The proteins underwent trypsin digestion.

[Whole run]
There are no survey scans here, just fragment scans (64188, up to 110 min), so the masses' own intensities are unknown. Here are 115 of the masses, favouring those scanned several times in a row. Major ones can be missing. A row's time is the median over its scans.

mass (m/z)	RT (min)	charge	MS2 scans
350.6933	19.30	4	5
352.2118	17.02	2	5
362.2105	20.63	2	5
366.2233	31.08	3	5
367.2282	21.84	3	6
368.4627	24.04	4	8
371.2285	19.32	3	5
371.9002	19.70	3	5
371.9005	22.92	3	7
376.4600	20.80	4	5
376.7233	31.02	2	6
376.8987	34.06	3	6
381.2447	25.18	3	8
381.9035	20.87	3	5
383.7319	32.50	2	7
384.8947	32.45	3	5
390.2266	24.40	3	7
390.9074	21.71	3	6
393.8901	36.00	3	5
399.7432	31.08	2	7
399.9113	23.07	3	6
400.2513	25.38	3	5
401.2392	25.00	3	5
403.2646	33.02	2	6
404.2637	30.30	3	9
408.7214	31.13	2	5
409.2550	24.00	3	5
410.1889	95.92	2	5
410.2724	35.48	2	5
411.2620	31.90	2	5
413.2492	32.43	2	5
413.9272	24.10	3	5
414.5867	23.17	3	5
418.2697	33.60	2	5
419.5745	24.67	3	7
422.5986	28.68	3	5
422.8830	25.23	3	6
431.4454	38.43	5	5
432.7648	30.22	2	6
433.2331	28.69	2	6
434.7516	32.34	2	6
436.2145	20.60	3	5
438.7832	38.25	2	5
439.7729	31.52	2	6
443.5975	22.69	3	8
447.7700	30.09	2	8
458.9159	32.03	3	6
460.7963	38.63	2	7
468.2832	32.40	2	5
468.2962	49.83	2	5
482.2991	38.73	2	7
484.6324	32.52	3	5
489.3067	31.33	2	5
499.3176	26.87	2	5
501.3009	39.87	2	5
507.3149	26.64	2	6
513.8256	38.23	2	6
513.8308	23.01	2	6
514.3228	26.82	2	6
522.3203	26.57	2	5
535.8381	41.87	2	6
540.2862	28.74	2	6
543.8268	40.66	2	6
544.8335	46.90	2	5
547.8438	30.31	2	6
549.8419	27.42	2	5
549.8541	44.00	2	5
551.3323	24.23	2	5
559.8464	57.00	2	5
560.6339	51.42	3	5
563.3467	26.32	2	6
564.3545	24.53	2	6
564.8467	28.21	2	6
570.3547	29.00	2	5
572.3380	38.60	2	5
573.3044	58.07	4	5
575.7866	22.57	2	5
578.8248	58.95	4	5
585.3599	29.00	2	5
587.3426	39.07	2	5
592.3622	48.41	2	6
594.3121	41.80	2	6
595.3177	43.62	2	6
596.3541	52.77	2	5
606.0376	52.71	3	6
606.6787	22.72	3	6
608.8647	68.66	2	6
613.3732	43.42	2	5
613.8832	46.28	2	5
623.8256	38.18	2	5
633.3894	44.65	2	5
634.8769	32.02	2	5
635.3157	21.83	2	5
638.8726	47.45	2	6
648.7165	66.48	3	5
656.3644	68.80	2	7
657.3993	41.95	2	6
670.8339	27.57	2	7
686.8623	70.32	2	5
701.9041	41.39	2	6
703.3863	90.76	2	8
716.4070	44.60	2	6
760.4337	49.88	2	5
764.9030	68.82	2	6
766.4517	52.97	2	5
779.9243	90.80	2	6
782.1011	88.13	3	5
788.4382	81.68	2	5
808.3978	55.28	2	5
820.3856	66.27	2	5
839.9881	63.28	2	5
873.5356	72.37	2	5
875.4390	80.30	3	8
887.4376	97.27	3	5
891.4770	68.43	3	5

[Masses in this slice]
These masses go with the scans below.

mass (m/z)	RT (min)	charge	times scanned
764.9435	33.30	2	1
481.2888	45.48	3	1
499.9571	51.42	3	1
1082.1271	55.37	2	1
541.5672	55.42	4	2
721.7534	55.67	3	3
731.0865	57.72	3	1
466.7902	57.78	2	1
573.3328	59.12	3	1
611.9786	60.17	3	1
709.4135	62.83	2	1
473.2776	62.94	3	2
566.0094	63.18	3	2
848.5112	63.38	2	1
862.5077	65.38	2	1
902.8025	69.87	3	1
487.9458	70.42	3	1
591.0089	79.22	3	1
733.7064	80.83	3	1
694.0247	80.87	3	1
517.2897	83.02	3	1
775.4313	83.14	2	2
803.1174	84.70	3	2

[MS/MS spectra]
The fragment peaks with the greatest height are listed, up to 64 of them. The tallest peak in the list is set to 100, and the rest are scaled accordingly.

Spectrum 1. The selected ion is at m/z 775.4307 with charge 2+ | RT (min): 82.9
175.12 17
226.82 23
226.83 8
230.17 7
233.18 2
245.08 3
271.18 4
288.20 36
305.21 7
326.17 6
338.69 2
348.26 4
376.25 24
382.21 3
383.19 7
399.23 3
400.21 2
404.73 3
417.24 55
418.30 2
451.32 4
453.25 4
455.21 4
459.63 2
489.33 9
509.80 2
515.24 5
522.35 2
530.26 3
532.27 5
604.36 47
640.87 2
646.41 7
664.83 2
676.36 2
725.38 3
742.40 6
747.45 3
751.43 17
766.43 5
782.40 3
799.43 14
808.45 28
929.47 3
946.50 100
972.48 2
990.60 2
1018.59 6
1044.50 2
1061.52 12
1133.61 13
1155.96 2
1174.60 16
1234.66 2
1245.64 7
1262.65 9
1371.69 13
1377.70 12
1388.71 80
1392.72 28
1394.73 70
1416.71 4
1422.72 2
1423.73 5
Top candidate: [TMTpro]-ALDFGPIDELR (very strong)
Annotation: 175.12: y1, 245.08: int. DE, 271.18: y2-NH3, 288.20: y2, 305.21: intact tag, 326.17: int. PID, 348.26: a1, 376.25: b1, 383.19: int. GPID, 399.23: y3-H2O, 400.21: y7++, 417.24: y3, 455.21: int. PIDE, 489.33: b2, 515.24: y4-NH3, 532.27: y4, 604.36: b3, 725.38: y6-NH3, 742.40: y6, 751.43: b4, 766.43: precursor-H2O++, 782.40: y7-NH3, 799.43: y7, 808.45: b5, 929.47: y8-NH3, 946.50: y8, 990.60: a7, 1018.59: b7, 1044.50: y9-NH3, 1061.52: y9, 1133.61: b8, 1174.60: y10, 1234.66: a9, 1262.65: b9

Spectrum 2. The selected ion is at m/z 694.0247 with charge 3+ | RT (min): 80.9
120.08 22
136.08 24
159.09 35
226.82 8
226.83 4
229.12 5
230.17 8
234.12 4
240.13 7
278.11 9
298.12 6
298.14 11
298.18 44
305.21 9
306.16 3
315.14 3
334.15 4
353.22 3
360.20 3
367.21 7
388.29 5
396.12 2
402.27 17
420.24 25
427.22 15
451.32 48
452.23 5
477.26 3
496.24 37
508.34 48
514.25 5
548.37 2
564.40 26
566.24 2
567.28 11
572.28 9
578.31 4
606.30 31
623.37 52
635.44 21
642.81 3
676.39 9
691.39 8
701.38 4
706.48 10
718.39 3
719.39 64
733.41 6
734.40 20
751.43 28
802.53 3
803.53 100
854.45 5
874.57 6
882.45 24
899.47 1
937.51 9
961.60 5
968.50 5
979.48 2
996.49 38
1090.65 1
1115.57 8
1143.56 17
Top candidate: [TMTpro]-N[Deamidated]GELYNFWQDGK[TMTpro] (very strong)
Annotation: 120.08: imm F, 136.08: imm Y, 159.09: imm W, 278.11: int. YN, 305.21: intact tag, 306.16: int. FW-CO, 315.14: int. WQ, 334.15: int. FW, 367.21: y4-H2O++, 420.24: b1, 451.32: y1, 477.26: b2, 508.34: y2, 578.31: a3, 606.30: b3, 623.37: y3, 691.39: a4, 701.38: b4-H2O, 719.39: b4, 733.41: y4-H2O, 734.40: y4-NH3, 751.43: y4, 854.45: a5, 882.45: b5, 937.51: y5, 968.50: a6, 996.49: b6, 1115.57: a7, 1143.56: b7

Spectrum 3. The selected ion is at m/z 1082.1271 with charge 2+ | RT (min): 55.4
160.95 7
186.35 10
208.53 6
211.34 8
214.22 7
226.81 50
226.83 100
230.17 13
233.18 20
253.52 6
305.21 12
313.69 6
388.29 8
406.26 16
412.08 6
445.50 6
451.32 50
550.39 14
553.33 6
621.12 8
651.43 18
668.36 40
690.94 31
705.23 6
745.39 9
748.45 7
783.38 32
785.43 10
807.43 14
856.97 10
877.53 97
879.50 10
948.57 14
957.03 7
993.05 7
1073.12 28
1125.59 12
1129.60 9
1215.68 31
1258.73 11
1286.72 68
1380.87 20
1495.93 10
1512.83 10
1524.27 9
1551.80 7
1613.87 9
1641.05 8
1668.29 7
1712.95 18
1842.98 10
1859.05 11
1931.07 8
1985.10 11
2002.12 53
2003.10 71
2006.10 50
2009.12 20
Top candidate: [TMTpro]-TFDDK[TMTpro]APETVK[TMTpro] (very strong)
Annotation: 305.21: intact tag, 406.26: b1, 451.32: y1, 550.39: y2, 553.33: b2, 651.43: y3, 668.36: b3, 690.94: y7++, 748.45: y8++, 783.38: b4, 807.43: b9++, 856.97: b10++, 877.53: y5, 879.50: y10++, 948.57: y6, 1073.12: precursor-H2O++, 1215.68: b5, 1258.73: a6, 1286.72: b6, 1380.87: y7, 1495.93: y8, 1512.83: b8, 1613.87: b9, 1712.95: b10

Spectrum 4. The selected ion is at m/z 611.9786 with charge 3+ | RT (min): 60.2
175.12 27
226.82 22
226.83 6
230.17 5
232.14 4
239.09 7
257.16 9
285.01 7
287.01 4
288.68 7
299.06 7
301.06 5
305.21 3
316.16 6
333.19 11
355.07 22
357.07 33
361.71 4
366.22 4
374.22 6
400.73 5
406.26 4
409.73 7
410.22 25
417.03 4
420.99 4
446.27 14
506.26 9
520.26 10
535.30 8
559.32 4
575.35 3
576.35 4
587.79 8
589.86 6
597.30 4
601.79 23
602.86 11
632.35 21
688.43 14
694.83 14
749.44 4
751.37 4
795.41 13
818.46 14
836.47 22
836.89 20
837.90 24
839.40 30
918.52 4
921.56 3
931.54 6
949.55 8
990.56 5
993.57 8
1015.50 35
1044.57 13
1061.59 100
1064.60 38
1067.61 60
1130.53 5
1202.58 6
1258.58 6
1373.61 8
Top candidate: [TMTpro]-RDQDGYYWITGR (very strong)
Annotation: 175.12: y1, 232.14: y2, 288.68: b2++, 305.21: intact tag, 316.16: y3-NH3, 333.19: y3, 410.22: b4++, 446.27: y4, 520.26: b6++, 559.32: b2-NH3, 576.35: b2, 601.79: b7++, 632.35: y5, 694.83: b8++, 751.37: b9++, 795.41: y6, 1015.50: y8, 1130.53: y9, 1202.58: b7, 1258.58: y10, 1373.61: y11
Looks chimeric with: [TMTpro]-TELTSIVR (2+, m/z 611.87): 535.30: b2, 575.35: y5, 688.43: y6, 749.44: b4, 836.47: b5, 949.55: b6

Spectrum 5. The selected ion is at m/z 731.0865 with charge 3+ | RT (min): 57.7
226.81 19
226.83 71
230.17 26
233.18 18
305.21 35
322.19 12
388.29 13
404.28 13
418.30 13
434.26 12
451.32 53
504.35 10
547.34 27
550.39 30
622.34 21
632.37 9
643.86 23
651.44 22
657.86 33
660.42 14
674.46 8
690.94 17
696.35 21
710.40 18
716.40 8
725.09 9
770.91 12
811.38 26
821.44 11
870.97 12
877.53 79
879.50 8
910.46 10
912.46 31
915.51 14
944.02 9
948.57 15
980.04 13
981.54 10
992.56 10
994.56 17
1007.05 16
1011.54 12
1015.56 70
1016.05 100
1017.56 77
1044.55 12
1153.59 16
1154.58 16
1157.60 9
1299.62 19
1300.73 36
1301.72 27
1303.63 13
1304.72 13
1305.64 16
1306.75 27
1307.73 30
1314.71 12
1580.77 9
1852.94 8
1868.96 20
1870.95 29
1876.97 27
Relative to scan 3, this peptide measures about 28.00 Da heavier. Recurring here: scan 3's y1, y2, y3, y5, y6, y7++ and y10++. Shifted by that mass, divided by the ion's charge: scan 3's b1 to 434.26, b3 to 696.35, b4 to 811.38, b6 to 1314.71, b9++ to 821.44.
Top candidate: [TMTpro]-T[Formyl]FDDK[TMTpro]APETVK[TMTpro] (strong)
Annotation: 305.21: intact tag, 434.26: b1, 451.32: y1, 550.39: y2, 622.34: b5++, 651.44: y3, 657.86: b6++, 690.94: y7++, 696.35: b3, 725.09: precursor-H2O+++, 770.91: b8++, 811.38: b4, 821.44: b9++, 870.97: b10++, 877.53: y5, 879.50: y10++, 948.57: y6, 1314.71: b6

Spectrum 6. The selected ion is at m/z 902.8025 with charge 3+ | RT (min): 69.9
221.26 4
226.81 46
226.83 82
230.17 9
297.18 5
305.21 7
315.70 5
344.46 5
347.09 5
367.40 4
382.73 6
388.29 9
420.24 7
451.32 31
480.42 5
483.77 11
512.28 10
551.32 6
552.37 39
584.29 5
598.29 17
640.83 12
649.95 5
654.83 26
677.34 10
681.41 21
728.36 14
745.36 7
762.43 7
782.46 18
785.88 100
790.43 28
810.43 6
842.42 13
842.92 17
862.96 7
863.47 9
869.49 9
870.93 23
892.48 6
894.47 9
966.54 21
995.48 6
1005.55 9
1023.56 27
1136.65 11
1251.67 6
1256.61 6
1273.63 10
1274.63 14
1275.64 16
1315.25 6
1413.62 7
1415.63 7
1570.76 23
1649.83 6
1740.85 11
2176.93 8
Top candidate: [TMTpro]-DREMGQSSLFDLGPSTETK[TMTpro] (very strong)
Annotation: 305.21: intact tag, 382.73: y4-H2O++, 420.24: b1, 451.32: y1, 483.77: y6++, 512.28: y7++, 552.37: y2, 598.29: b8++, 654.83: b9++, 681.41: y3, 728.36: b10++, 782.46: y4, 785.88: b11++, 842.42: b12++, 842.92: b12++ M+1, 869.49: y5, 870.93: b13++, 966.54: y6, 1005.55: y7-H2O, 1023.56: y7, 1136.65: y8, 1251.67: y9, 1570.76: b11, 1740.85: b13

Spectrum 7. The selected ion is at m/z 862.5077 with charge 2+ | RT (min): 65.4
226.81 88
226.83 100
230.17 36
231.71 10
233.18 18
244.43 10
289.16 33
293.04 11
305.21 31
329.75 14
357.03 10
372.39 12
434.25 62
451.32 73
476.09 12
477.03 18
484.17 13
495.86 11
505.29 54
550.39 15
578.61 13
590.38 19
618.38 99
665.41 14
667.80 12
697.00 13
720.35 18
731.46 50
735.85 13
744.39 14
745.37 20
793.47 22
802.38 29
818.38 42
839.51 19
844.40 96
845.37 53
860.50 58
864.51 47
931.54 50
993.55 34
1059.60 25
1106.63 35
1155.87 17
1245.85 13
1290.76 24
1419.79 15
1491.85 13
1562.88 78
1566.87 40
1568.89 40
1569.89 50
Top candidate: [TMTpro]-EAILEAQS[Formyl]VK[TMTpro] (strong)
Annotation: 305.21: intact tag, 434.25: b1, 451.32: y1, 505.29: b2, 550.39: y2, 590.38: a3, 618.38: b3, 665.41: y3, 731.46: b4, 793.47: y4, 860.50: b5, 864.51: y5, 931.54: b6, 993.55: y6, 1059.60: b7, 1106.63: y7, 1290.76: y9

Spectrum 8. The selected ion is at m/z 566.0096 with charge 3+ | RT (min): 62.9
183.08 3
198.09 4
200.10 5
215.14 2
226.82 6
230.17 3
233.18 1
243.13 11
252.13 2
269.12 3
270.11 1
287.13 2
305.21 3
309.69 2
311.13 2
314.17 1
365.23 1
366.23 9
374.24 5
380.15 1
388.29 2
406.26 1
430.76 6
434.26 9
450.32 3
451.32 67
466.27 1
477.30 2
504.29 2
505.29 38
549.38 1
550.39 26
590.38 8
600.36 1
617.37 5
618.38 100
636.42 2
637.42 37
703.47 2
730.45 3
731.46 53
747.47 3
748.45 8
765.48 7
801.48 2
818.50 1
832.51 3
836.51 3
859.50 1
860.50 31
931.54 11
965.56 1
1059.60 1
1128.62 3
Against scan 7, the neutral mass is about 27.99 Da lighter. Shared peaks include that scan's b2, b3, b4, b5, b6, b7, y1 and y2. Moved by the same mass: that scan's y3 to 637.42, y4 to 765.48, y5 to 836.51, y6 to 965.56.
Top candidate: [TMTpro]-EAILEAQSVK[TMTpro] (very strong)
Annotation: 200.10: int. AQ, 215.14: int. LE-CO, 243.13: int. LE, 269.12: int. AQS-H2O, 287.13: int. AQS, 305.21: intact tag, 314.17: int. LEA, 374.24: y4-H2O++, 406.26: a1, 434.26: b1, 451.32: y1, 477.30: a2, 505.29: b2, 550.39: y2, 590.38: a3, 600.36: b3-H2O, 618.38: b3, 637.42: y3, 703.47: a4, 731.46: b4, 747.47: y4-H2O, 748.45: y4-NH3, 765.48: y4, 818.50: y5-H2O, 832.51: a5, 836.51: y5, 860.50: b5, 931.54: b6, 965.56: y6, 1059.60: b7, 1128.62: b8-H2O

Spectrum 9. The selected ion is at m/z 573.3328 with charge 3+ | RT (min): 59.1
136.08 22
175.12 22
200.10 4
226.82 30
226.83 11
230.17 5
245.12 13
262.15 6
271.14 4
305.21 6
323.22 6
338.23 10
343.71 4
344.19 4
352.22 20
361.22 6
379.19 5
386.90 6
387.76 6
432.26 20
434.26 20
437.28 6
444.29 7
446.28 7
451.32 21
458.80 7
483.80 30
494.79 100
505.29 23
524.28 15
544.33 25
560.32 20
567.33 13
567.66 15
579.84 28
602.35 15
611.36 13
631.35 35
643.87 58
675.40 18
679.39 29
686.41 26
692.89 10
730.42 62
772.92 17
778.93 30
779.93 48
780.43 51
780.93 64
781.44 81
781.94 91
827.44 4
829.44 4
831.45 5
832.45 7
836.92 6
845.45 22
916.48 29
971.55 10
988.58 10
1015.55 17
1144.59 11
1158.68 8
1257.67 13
Top candidate: [TMTpro]-RIEVADVAQAVSR (very strong)
Annotation: 175.12: y1, 200.10: int. AQ, 245.12: y2-NH3, 262.15: y2, 271.14: int. AQA, 305.21: intact tag, 343.71: b3-NH3++, 344.19: y3-NH3, 352.22: b3++, 361.22: y3, 432.26: y4, 437.28: b5++, 494.79: b6++, 544.33: b7++, 560.32: y5, 567.33: precursor-H2O+++, 567.66: precursor-NH3+++, 579.84: b8++, 631.35: y6, 643.87: b9++, 679.39: b10++, 686.41: b3-NH3, 730.42: y7, 827.44: y8-H2O, 845.45: y8, 916.48: y9, 971.55: b6-NH3, 988.58: b6, 1015.55: y10, 1144.59: y11, 1158.68: b8, 1257.67: y12

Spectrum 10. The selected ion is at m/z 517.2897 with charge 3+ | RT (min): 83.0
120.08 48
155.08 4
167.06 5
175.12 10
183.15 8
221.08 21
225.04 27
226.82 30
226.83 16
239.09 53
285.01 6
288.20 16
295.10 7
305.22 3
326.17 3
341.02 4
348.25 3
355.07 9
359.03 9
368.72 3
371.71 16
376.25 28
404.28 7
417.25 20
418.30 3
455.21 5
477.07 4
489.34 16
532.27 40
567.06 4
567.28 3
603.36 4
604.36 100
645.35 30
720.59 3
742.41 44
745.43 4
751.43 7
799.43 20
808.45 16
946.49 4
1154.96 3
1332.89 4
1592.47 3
Same neutral mass as scan 1, in a different charge state and at about the same time. Shared peaks include that scan's b5, y1, y2, y3, y4, y6, y7 and y8.
Top candidate: [TMTpro]-ALDFGPIDELR (very strong)
Annotation: 120.08: imm F, 155.08: int. GP, 175.12: y1, 288.20: y2, 305.22: intact tag, 326.17: int. PID, 348.25: a1, 371.71: y6++, 376.25: b1, 417.25: y3, 455.21: int. PIDE, 489.34: b2, 532.27: y4, 604.36: b3, 645.35: y5, 742.41: y6, 751.43: b4, 799.43: y7, 808.45: b5, 946.49: y8

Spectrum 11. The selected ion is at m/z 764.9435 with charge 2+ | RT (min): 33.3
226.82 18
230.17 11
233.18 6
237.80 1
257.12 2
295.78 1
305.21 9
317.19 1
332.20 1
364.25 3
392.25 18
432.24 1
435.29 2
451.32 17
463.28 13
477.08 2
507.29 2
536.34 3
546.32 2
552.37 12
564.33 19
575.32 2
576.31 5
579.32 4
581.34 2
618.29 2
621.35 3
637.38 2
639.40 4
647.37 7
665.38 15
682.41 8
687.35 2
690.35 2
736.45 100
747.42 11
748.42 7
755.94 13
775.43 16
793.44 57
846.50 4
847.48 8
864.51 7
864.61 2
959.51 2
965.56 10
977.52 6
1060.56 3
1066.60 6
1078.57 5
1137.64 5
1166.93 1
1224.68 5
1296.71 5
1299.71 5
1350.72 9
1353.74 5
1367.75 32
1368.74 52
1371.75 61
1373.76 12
Top candidate: [TMTpro]-SATTQPSTK[TMTpro] (very strong)
Annotation: 305.21: intact tag, 364.25: a1, 392.25: b1, 435.29: a2, 451.32: y1, 463.28: b2, 536.34: a3, 546.32: b3-H2O, 552.37: y2, 564.33: b3, 637.38: a4, 639.40: y3, 647.37: b4-H2O, 665.38: b4, 736.45: y4, 755.94: precursor-H2O++, 775.43: b5-H2O, 793.44: b5, 846.50: y5-H2O, 847.48: y5-NH3, 864.51: y5, 959.51: b7-H2O, 965.56: y6, 977.52: b7, 1060.56: b8-H2O, 1066.60: y7, 1078.57: b8, 1137.64: y8

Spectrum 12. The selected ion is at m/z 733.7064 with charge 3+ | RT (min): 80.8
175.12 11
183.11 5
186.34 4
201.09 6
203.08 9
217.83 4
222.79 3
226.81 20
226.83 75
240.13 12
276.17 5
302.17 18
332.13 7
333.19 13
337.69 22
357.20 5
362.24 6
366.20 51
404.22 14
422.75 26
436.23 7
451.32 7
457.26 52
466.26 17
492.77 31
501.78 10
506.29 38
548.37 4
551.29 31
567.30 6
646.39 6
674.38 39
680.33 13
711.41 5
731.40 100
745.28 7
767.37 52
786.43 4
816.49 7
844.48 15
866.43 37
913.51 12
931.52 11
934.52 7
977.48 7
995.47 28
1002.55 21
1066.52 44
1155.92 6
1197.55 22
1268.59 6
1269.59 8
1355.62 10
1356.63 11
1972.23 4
Top candidate: [TMTpro]-GSGPAGLSAMAEVSEFAGTR (very strong)
Annotation: 175.12: y1, 201.09: int. AE, 203.08: int. AM, 276.17: y2, 332.13: int. MAE, 333.19: y3, 362.24: b1, 404.22: y4, 506.29: b3, 551.29: y5, 646.39: a5, 674.38: b5, 680.33: y6, 731.40: b6, 767.37: y7, 816.49: a7, 844.48: b7, 866.43: y8, 913.51: b8-H2O, 931.52: b8, 995.47: y9, 1002.55: b9, 1066.52: y10, 1197.55: y11, 1268.59: y12, 1269.59: y12 M+1, 1355.62: y13, 1356.63: y13 M+1

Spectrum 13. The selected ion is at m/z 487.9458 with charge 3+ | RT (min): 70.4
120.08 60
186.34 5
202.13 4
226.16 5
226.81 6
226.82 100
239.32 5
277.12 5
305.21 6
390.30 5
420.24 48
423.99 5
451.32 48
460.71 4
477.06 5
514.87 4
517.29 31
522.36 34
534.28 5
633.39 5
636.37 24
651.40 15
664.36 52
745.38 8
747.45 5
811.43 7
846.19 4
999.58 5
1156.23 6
Top candidate: [TMTpro]-DPFFEAK[TMTpro] (very strong)
Annotation: 120.08: imm F, 226.16: y1++, 277.12: int. FE, 305.21: intact tag, 420.24: b1, 451.32: y1, 517.29: b2, 522.36: y2, 633.39: y3-H2O, 636.37: a3, 651.40: y3, 664.36: b3, 811.43: b4

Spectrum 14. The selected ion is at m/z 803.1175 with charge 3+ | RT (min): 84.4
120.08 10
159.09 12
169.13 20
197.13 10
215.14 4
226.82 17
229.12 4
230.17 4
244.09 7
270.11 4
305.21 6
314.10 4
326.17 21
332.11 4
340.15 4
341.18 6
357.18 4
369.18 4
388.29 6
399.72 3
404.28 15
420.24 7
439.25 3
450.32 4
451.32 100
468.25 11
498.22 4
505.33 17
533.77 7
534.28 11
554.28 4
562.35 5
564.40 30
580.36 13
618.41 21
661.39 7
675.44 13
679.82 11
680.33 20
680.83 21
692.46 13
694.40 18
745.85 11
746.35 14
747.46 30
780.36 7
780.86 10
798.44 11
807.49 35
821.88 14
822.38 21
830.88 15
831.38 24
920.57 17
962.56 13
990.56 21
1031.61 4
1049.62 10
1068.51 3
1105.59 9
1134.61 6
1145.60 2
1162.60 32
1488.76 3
Top candidate: [TMTpro]-VTIEGWN[Deamidated]GPVEIDQIK[TMTpro] (very strong)
Annotation: 159.09: imm W, 169.13: int. PV-CO, 197.13: int. PV, 215.14: int. TI, 229.12: int. VE, 244.09: int. DQ, 270.11: int. N[Deamidated]GP, 305.21: intact tag, 326.17: int. PVE, 357.18: int. IDQ, 369.18: int. N[Deamidated]GPV, 404.28: b1, 439.25: int. PVEI, 451.32: y1, 505.33: b2, 554.28: int. PVEID, 564.40: y2, 618.41: b3, 675.44: y3-NH3, 692.46: y3, 747.46: b4, 807.49: y4, 920.57: y5, 962.56: a6, 990.56: b6, 1031.61: y6-H2O, 1049.62: y6, 1105.59: b7, 1134.61: a8, 1162.60: b8

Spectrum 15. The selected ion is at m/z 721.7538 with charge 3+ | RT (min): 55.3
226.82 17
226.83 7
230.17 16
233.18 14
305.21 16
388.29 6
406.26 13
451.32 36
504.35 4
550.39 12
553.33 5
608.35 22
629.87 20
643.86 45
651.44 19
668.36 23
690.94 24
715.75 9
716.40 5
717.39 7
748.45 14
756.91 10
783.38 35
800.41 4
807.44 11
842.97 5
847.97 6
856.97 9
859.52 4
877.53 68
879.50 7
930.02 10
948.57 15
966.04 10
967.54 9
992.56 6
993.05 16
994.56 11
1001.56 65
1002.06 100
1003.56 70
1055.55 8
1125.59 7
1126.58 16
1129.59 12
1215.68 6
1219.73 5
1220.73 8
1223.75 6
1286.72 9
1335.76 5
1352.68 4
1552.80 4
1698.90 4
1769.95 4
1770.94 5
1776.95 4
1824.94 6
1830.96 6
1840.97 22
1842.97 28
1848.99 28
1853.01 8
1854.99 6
The same neutral mass as scan 3, in a different charge state and at about the same time. The peaks in common include scan 3's y1, y2, y3, y5, y6, y7++, y8++ and y10++.
Top candidate: [TMTpro]-TFDDK[TMTpro]APETVK[TMTpro] (very strong)
Annotation: 305.21: intact tag, 406.26: b1, 451.32: y1, 550.39: y2, 553.33: b2, 608.35: b5++, 643.86: b6++, 651.44: y3, 668.36: b3, 690.94: y7++, 715.75: precursor-H2O+++, 748.45: y8++, 756.91: b8++, 783.38: b4, 807.44: b9++, 847.97: b10-H2O++, 856.97: b10++, 859.52: y5-H2O, 877.53: y5, 879.50: y10++, 948.57: y6, 1215.68: b5, 1286.72: b6

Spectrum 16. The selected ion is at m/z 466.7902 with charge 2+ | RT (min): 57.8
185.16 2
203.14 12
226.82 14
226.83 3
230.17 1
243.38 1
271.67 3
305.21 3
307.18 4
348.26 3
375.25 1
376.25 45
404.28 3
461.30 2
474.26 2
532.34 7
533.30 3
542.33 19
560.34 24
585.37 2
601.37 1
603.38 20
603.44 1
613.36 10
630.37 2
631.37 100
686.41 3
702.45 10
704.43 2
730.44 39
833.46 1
Top candidate: [TMTpro]-APSAVLA (very weak)
Annotation: 203.14: y2, 305.21: intact tag, 348.26: a1, 376.25: b1, 532.34: a3, 542.33: b3-H2O, 560.34: b3, 603.38: a4, 613.36: b4-H2O, 631.37: b4, 702.45: a5, 730.44: b5

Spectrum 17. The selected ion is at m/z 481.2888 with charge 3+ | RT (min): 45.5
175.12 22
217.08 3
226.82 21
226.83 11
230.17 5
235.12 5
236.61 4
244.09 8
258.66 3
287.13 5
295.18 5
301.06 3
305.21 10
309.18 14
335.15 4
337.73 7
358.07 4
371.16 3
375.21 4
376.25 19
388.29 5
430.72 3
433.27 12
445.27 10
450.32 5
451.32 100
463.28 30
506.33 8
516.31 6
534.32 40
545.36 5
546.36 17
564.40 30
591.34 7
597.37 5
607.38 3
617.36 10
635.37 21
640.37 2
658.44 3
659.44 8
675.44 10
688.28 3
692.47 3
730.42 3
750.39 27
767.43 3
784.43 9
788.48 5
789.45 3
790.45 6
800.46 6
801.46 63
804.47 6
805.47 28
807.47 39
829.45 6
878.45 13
Top candidate: [TMTpro]-ASATDQLK[TMTpro] (very strong)
Annotation: 217.08: int. TD, 244.09: int. DQ, 305.21: intact tag, 376.25: b1, 445.27: b2-H2O, 451.32: y1, 463.28: b2, 506.33: a3, 516.31: b3-H2O, 534.32: b3, 564.40: y2, 617.36: b4-H2O, 635.37: b4, 675.44: y3-NH3, 692.47: y3, 750.39: b5, 878.45: b6

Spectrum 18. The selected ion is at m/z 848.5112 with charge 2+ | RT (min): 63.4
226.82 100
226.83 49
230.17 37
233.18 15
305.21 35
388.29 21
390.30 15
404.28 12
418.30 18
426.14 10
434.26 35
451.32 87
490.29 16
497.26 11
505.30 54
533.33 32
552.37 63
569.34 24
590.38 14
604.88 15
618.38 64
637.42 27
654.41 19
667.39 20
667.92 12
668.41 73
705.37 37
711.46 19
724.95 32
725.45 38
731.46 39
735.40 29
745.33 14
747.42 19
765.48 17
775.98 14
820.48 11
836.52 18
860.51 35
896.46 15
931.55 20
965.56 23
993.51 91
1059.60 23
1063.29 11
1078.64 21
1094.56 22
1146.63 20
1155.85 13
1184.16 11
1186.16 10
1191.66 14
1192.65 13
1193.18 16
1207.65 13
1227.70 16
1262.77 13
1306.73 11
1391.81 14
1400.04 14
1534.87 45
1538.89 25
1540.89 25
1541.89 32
The same neutral mass as scan 8, at another charge and at about the same time. Recurring here: that scan's b5, b6, b7, y1, y3, y4, y5 and y6.
Top candidate: [TMTpro]-EAILEAQSVK[TMTpro] (very strong)
Annotation: 305.21: intact tag, 434.26: b1, 451.32: y1, 505.30: b2, 590.38: a3, 618.38: b3, 637.42: y3, 731.46: b4, 765.48: y4, 836.52: y5, 860.51: b5, 931.55: b6, 965.56: y6, 1059.60: b7, 1078.64: y7, 1146.63: b8, 1227.70: b9-H2O, 1262.77: y9

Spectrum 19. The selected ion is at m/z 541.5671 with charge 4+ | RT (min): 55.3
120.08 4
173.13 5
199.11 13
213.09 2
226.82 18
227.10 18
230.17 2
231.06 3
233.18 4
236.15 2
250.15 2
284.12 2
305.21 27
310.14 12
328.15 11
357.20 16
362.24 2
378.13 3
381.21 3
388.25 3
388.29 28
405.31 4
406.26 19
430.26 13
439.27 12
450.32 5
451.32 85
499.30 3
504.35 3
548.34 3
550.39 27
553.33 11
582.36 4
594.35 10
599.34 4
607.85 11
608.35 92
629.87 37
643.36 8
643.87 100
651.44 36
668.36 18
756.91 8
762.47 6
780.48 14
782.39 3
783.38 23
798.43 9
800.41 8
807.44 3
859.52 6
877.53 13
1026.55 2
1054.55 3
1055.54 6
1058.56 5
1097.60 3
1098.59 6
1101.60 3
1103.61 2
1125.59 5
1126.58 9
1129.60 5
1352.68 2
Same neutral mass as scan 15, in a different charge state and at about the same time. Recurring here: scan 15's b5++, b6++, b8++, b9++, y1, y2, y3 and y5.
Top candidate: [TMTpro]-TFDDK[TMTpro]APETVK[TMTpro] (very strong)
Annotation: 120.08: imm F, 199.11: int. PE-CO, 227.10: int. PE, 231.06: int. DD, 305.21: intact tag, 310.14: int. PET-H2O, 328.15: int. PET, 378.13: int. FDD, 406.26: b1, 430.26: y5-H2O++, 439.27: y5++, 451.32: y1, 504.35: int. K[TMTpro]A, 548.34: int. DK[TMTpro], 550.39: y2, 553.33: b2, 599.34: b5-H2O++, 608.35: b5++, 643.87: b6++, 651.44: y3, 668.36: b3, 756.91: b8++, 762.47: y4-H2O, 780.48: y4, 783.38: b4, 798.43: b9-H2O++, 807.44: b9++, 859.52: y5-H2O, 877.53: y5

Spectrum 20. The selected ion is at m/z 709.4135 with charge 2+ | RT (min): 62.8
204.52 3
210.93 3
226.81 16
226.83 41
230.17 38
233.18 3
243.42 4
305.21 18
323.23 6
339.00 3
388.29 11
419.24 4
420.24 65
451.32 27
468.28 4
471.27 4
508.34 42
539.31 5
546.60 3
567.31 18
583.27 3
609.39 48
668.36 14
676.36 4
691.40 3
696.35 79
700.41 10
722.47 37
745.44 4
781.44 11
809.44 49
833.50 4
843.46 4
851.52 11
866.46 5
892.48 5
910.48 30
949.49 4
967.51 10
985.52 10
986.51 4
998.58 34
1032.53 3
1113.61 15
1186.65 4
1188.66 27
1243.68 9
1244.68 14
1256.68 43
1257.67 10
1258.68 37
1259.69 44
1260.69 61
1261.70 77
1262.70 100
Top candidate: [TMTpro]-DFELTGK[TMTpro] (very strong)
Annotation: 305.21: intact tag, 420.24: b1, 451.32: y1, 508.34: y2, 539.31: a2, 567.31: b2, 609.39: y3, 668.36: a3, 696.35: b3, 700.41: precursor-H2O++, 722.47: y4, 781.44: a4, 809.44: b4, 833.50: y5-H2O, 851.52: y5, 892.48: b5-H2O, 910.48: b5, 949.49: b6-H2O, 967.51: b6, 998.58: y6

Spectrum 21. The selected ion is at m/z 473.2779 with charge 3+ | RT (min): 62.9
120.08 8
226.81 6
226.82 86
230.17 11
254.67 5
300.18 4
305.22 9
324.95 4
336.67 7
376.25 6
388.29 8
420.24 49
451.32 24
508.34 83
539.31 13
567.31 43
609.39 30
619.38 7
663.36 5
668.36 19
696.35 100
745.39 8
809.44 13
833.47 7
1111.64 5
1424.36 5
The same neutral mass as scan 20, in a different charge state and at about the same time. Recurring here: that scan's b1, b2, b3, b4, y1, y2 and y3.
Top candidate: [TMTpro]-DFELTGK[TMTpro] (very strong)
Annotation: 120.08: imm F, 254.67: y2++, 305.22: intact tag, 420.24: b1, 451.32: y1, 508.34: y2, 539.31: a2, 567.31: b2, 609.39: y3, 668.36: a3, 696.35: b3, 809.44: b4

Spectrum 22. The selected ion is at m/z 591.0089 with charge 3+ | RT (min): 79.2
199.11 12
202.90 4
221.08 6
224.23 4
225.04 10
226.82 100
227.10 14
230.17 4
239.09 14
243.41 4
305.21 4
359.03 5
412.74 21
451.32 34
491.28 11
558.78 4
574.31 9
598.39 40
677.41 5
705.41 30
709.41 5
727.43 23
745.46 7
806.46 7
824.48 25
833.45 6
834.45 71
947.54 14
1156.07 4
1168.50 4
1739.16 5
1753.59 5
Top candidate: [TMTpro]-GETLELPEFK[TMTpro] (very strong)
Annotation: 199.11: int. PE-CO, 227.10: int. PE, 305.21: intact tag, 412.74: y4++, 451.32: y1, 491.28: b2, 574.31: b3-H2O, 598.39: y2, 677.41: a4, 705.41: b4, 709.41: y3-H2O, 727.43: y3, 806.46: a5, 824.48: y4, 834.45: b5, 947.54: b6

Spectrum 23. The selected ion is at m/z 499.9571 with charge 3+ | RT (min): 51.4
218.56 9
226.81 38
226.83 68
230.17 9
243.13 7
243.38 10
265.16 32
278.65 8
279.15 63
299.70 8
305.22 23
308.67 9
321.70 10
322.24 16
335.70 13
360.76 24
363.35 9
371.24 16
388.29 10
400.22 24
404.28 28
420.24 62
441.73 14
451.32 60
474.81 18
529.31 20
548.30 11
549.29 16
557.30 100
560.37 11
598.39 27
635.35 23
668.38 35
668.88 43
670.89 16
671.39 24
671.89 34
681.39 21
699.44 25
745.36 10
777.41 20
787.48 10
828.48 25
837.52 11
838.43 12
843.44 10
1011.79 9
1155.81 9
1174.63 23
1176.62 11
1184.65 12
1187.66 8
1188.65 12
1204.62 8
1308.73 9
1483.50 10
Top candidate: [TMTpro]-DHLETFK[TMTpro] (very strong)
Annotation: 279.15: b2++, 299.70: y2++, 305.22: intact tag, 335.70: b3++, 400.22: b4++, 420.24: b1, 441.73: b5-H2O++, 451.32: y1, 529.31: a2, 557.30: b2, 598.39: y2, 699.44: y3, 828.48: y4

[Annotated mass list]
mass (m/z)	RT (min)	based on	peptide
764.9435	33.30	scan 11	[TMTpro]-SATTQPSTK[TMTpro]
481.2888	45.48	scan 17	[TMTpro]-ASATDQLK[TMTpro]
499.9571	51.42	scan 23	[TMTpro]-DHLETFK[TMTpro]
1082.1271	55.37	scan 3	[TMTpro]-TFDDK[TMTpro]APETVK[TMTpro]
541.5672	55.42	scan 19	[TMTpro]-TFDDK[TMTpro]APETVK[TMTpro]
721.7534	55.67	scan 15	[TMTpro]-TFDDK[TMTpro]APETVK[TMTpro]
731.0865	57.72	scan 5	[TMTpro]-T[Formyl]FDDK[TMTpro]APETVK[TMTpro]
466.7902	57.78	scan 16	[TMTpro]-APSAVLA (only a guess)
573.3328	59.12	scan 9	[TMTpro]-RIEVADVAQAVSR
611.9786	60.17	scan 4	[TMTpro]-RDQDGYYWITGR
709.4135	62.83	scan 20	[TMTpro]-DFELTGK[TMTpro]
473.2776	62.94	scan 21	[TMTpro]-DFELTGK[TMTpro]
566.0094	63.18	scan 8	[TMTpro]-EAILEAQSVK[TMTpro]
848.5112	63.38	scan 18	[TMTpro]-EAILEAQSVK[TMTpro]
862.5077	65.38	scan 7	[TMTpro]-EAILEAQS[Formyl]VK[TMTpro]
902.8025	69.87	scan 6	[TMTpro]-DREMGQSSLFDLGPSTETK[TMTpro]
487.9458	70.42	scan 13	[TMTpro]-DPFFEAK[TMTpro]
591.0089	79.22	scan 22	[TMTpro]-GETLELPEFK[TMTpro]
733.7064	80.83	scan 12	[TMTpro]-GSGPAGLSAMAEVSEFAGTR
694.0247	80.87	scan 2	[TMTpro]-N[Deamidated]GELYNFWQDGK[TMTpro]
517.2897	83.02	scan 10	[TMTpro]-ALDFGPIDELR
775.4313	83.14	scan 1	[TMTpro]-ALDFGPIDELR
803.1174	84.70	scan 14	[TMTpro]-VTIEGWN[Deamidated]GPVEIDQIK[TMTpro]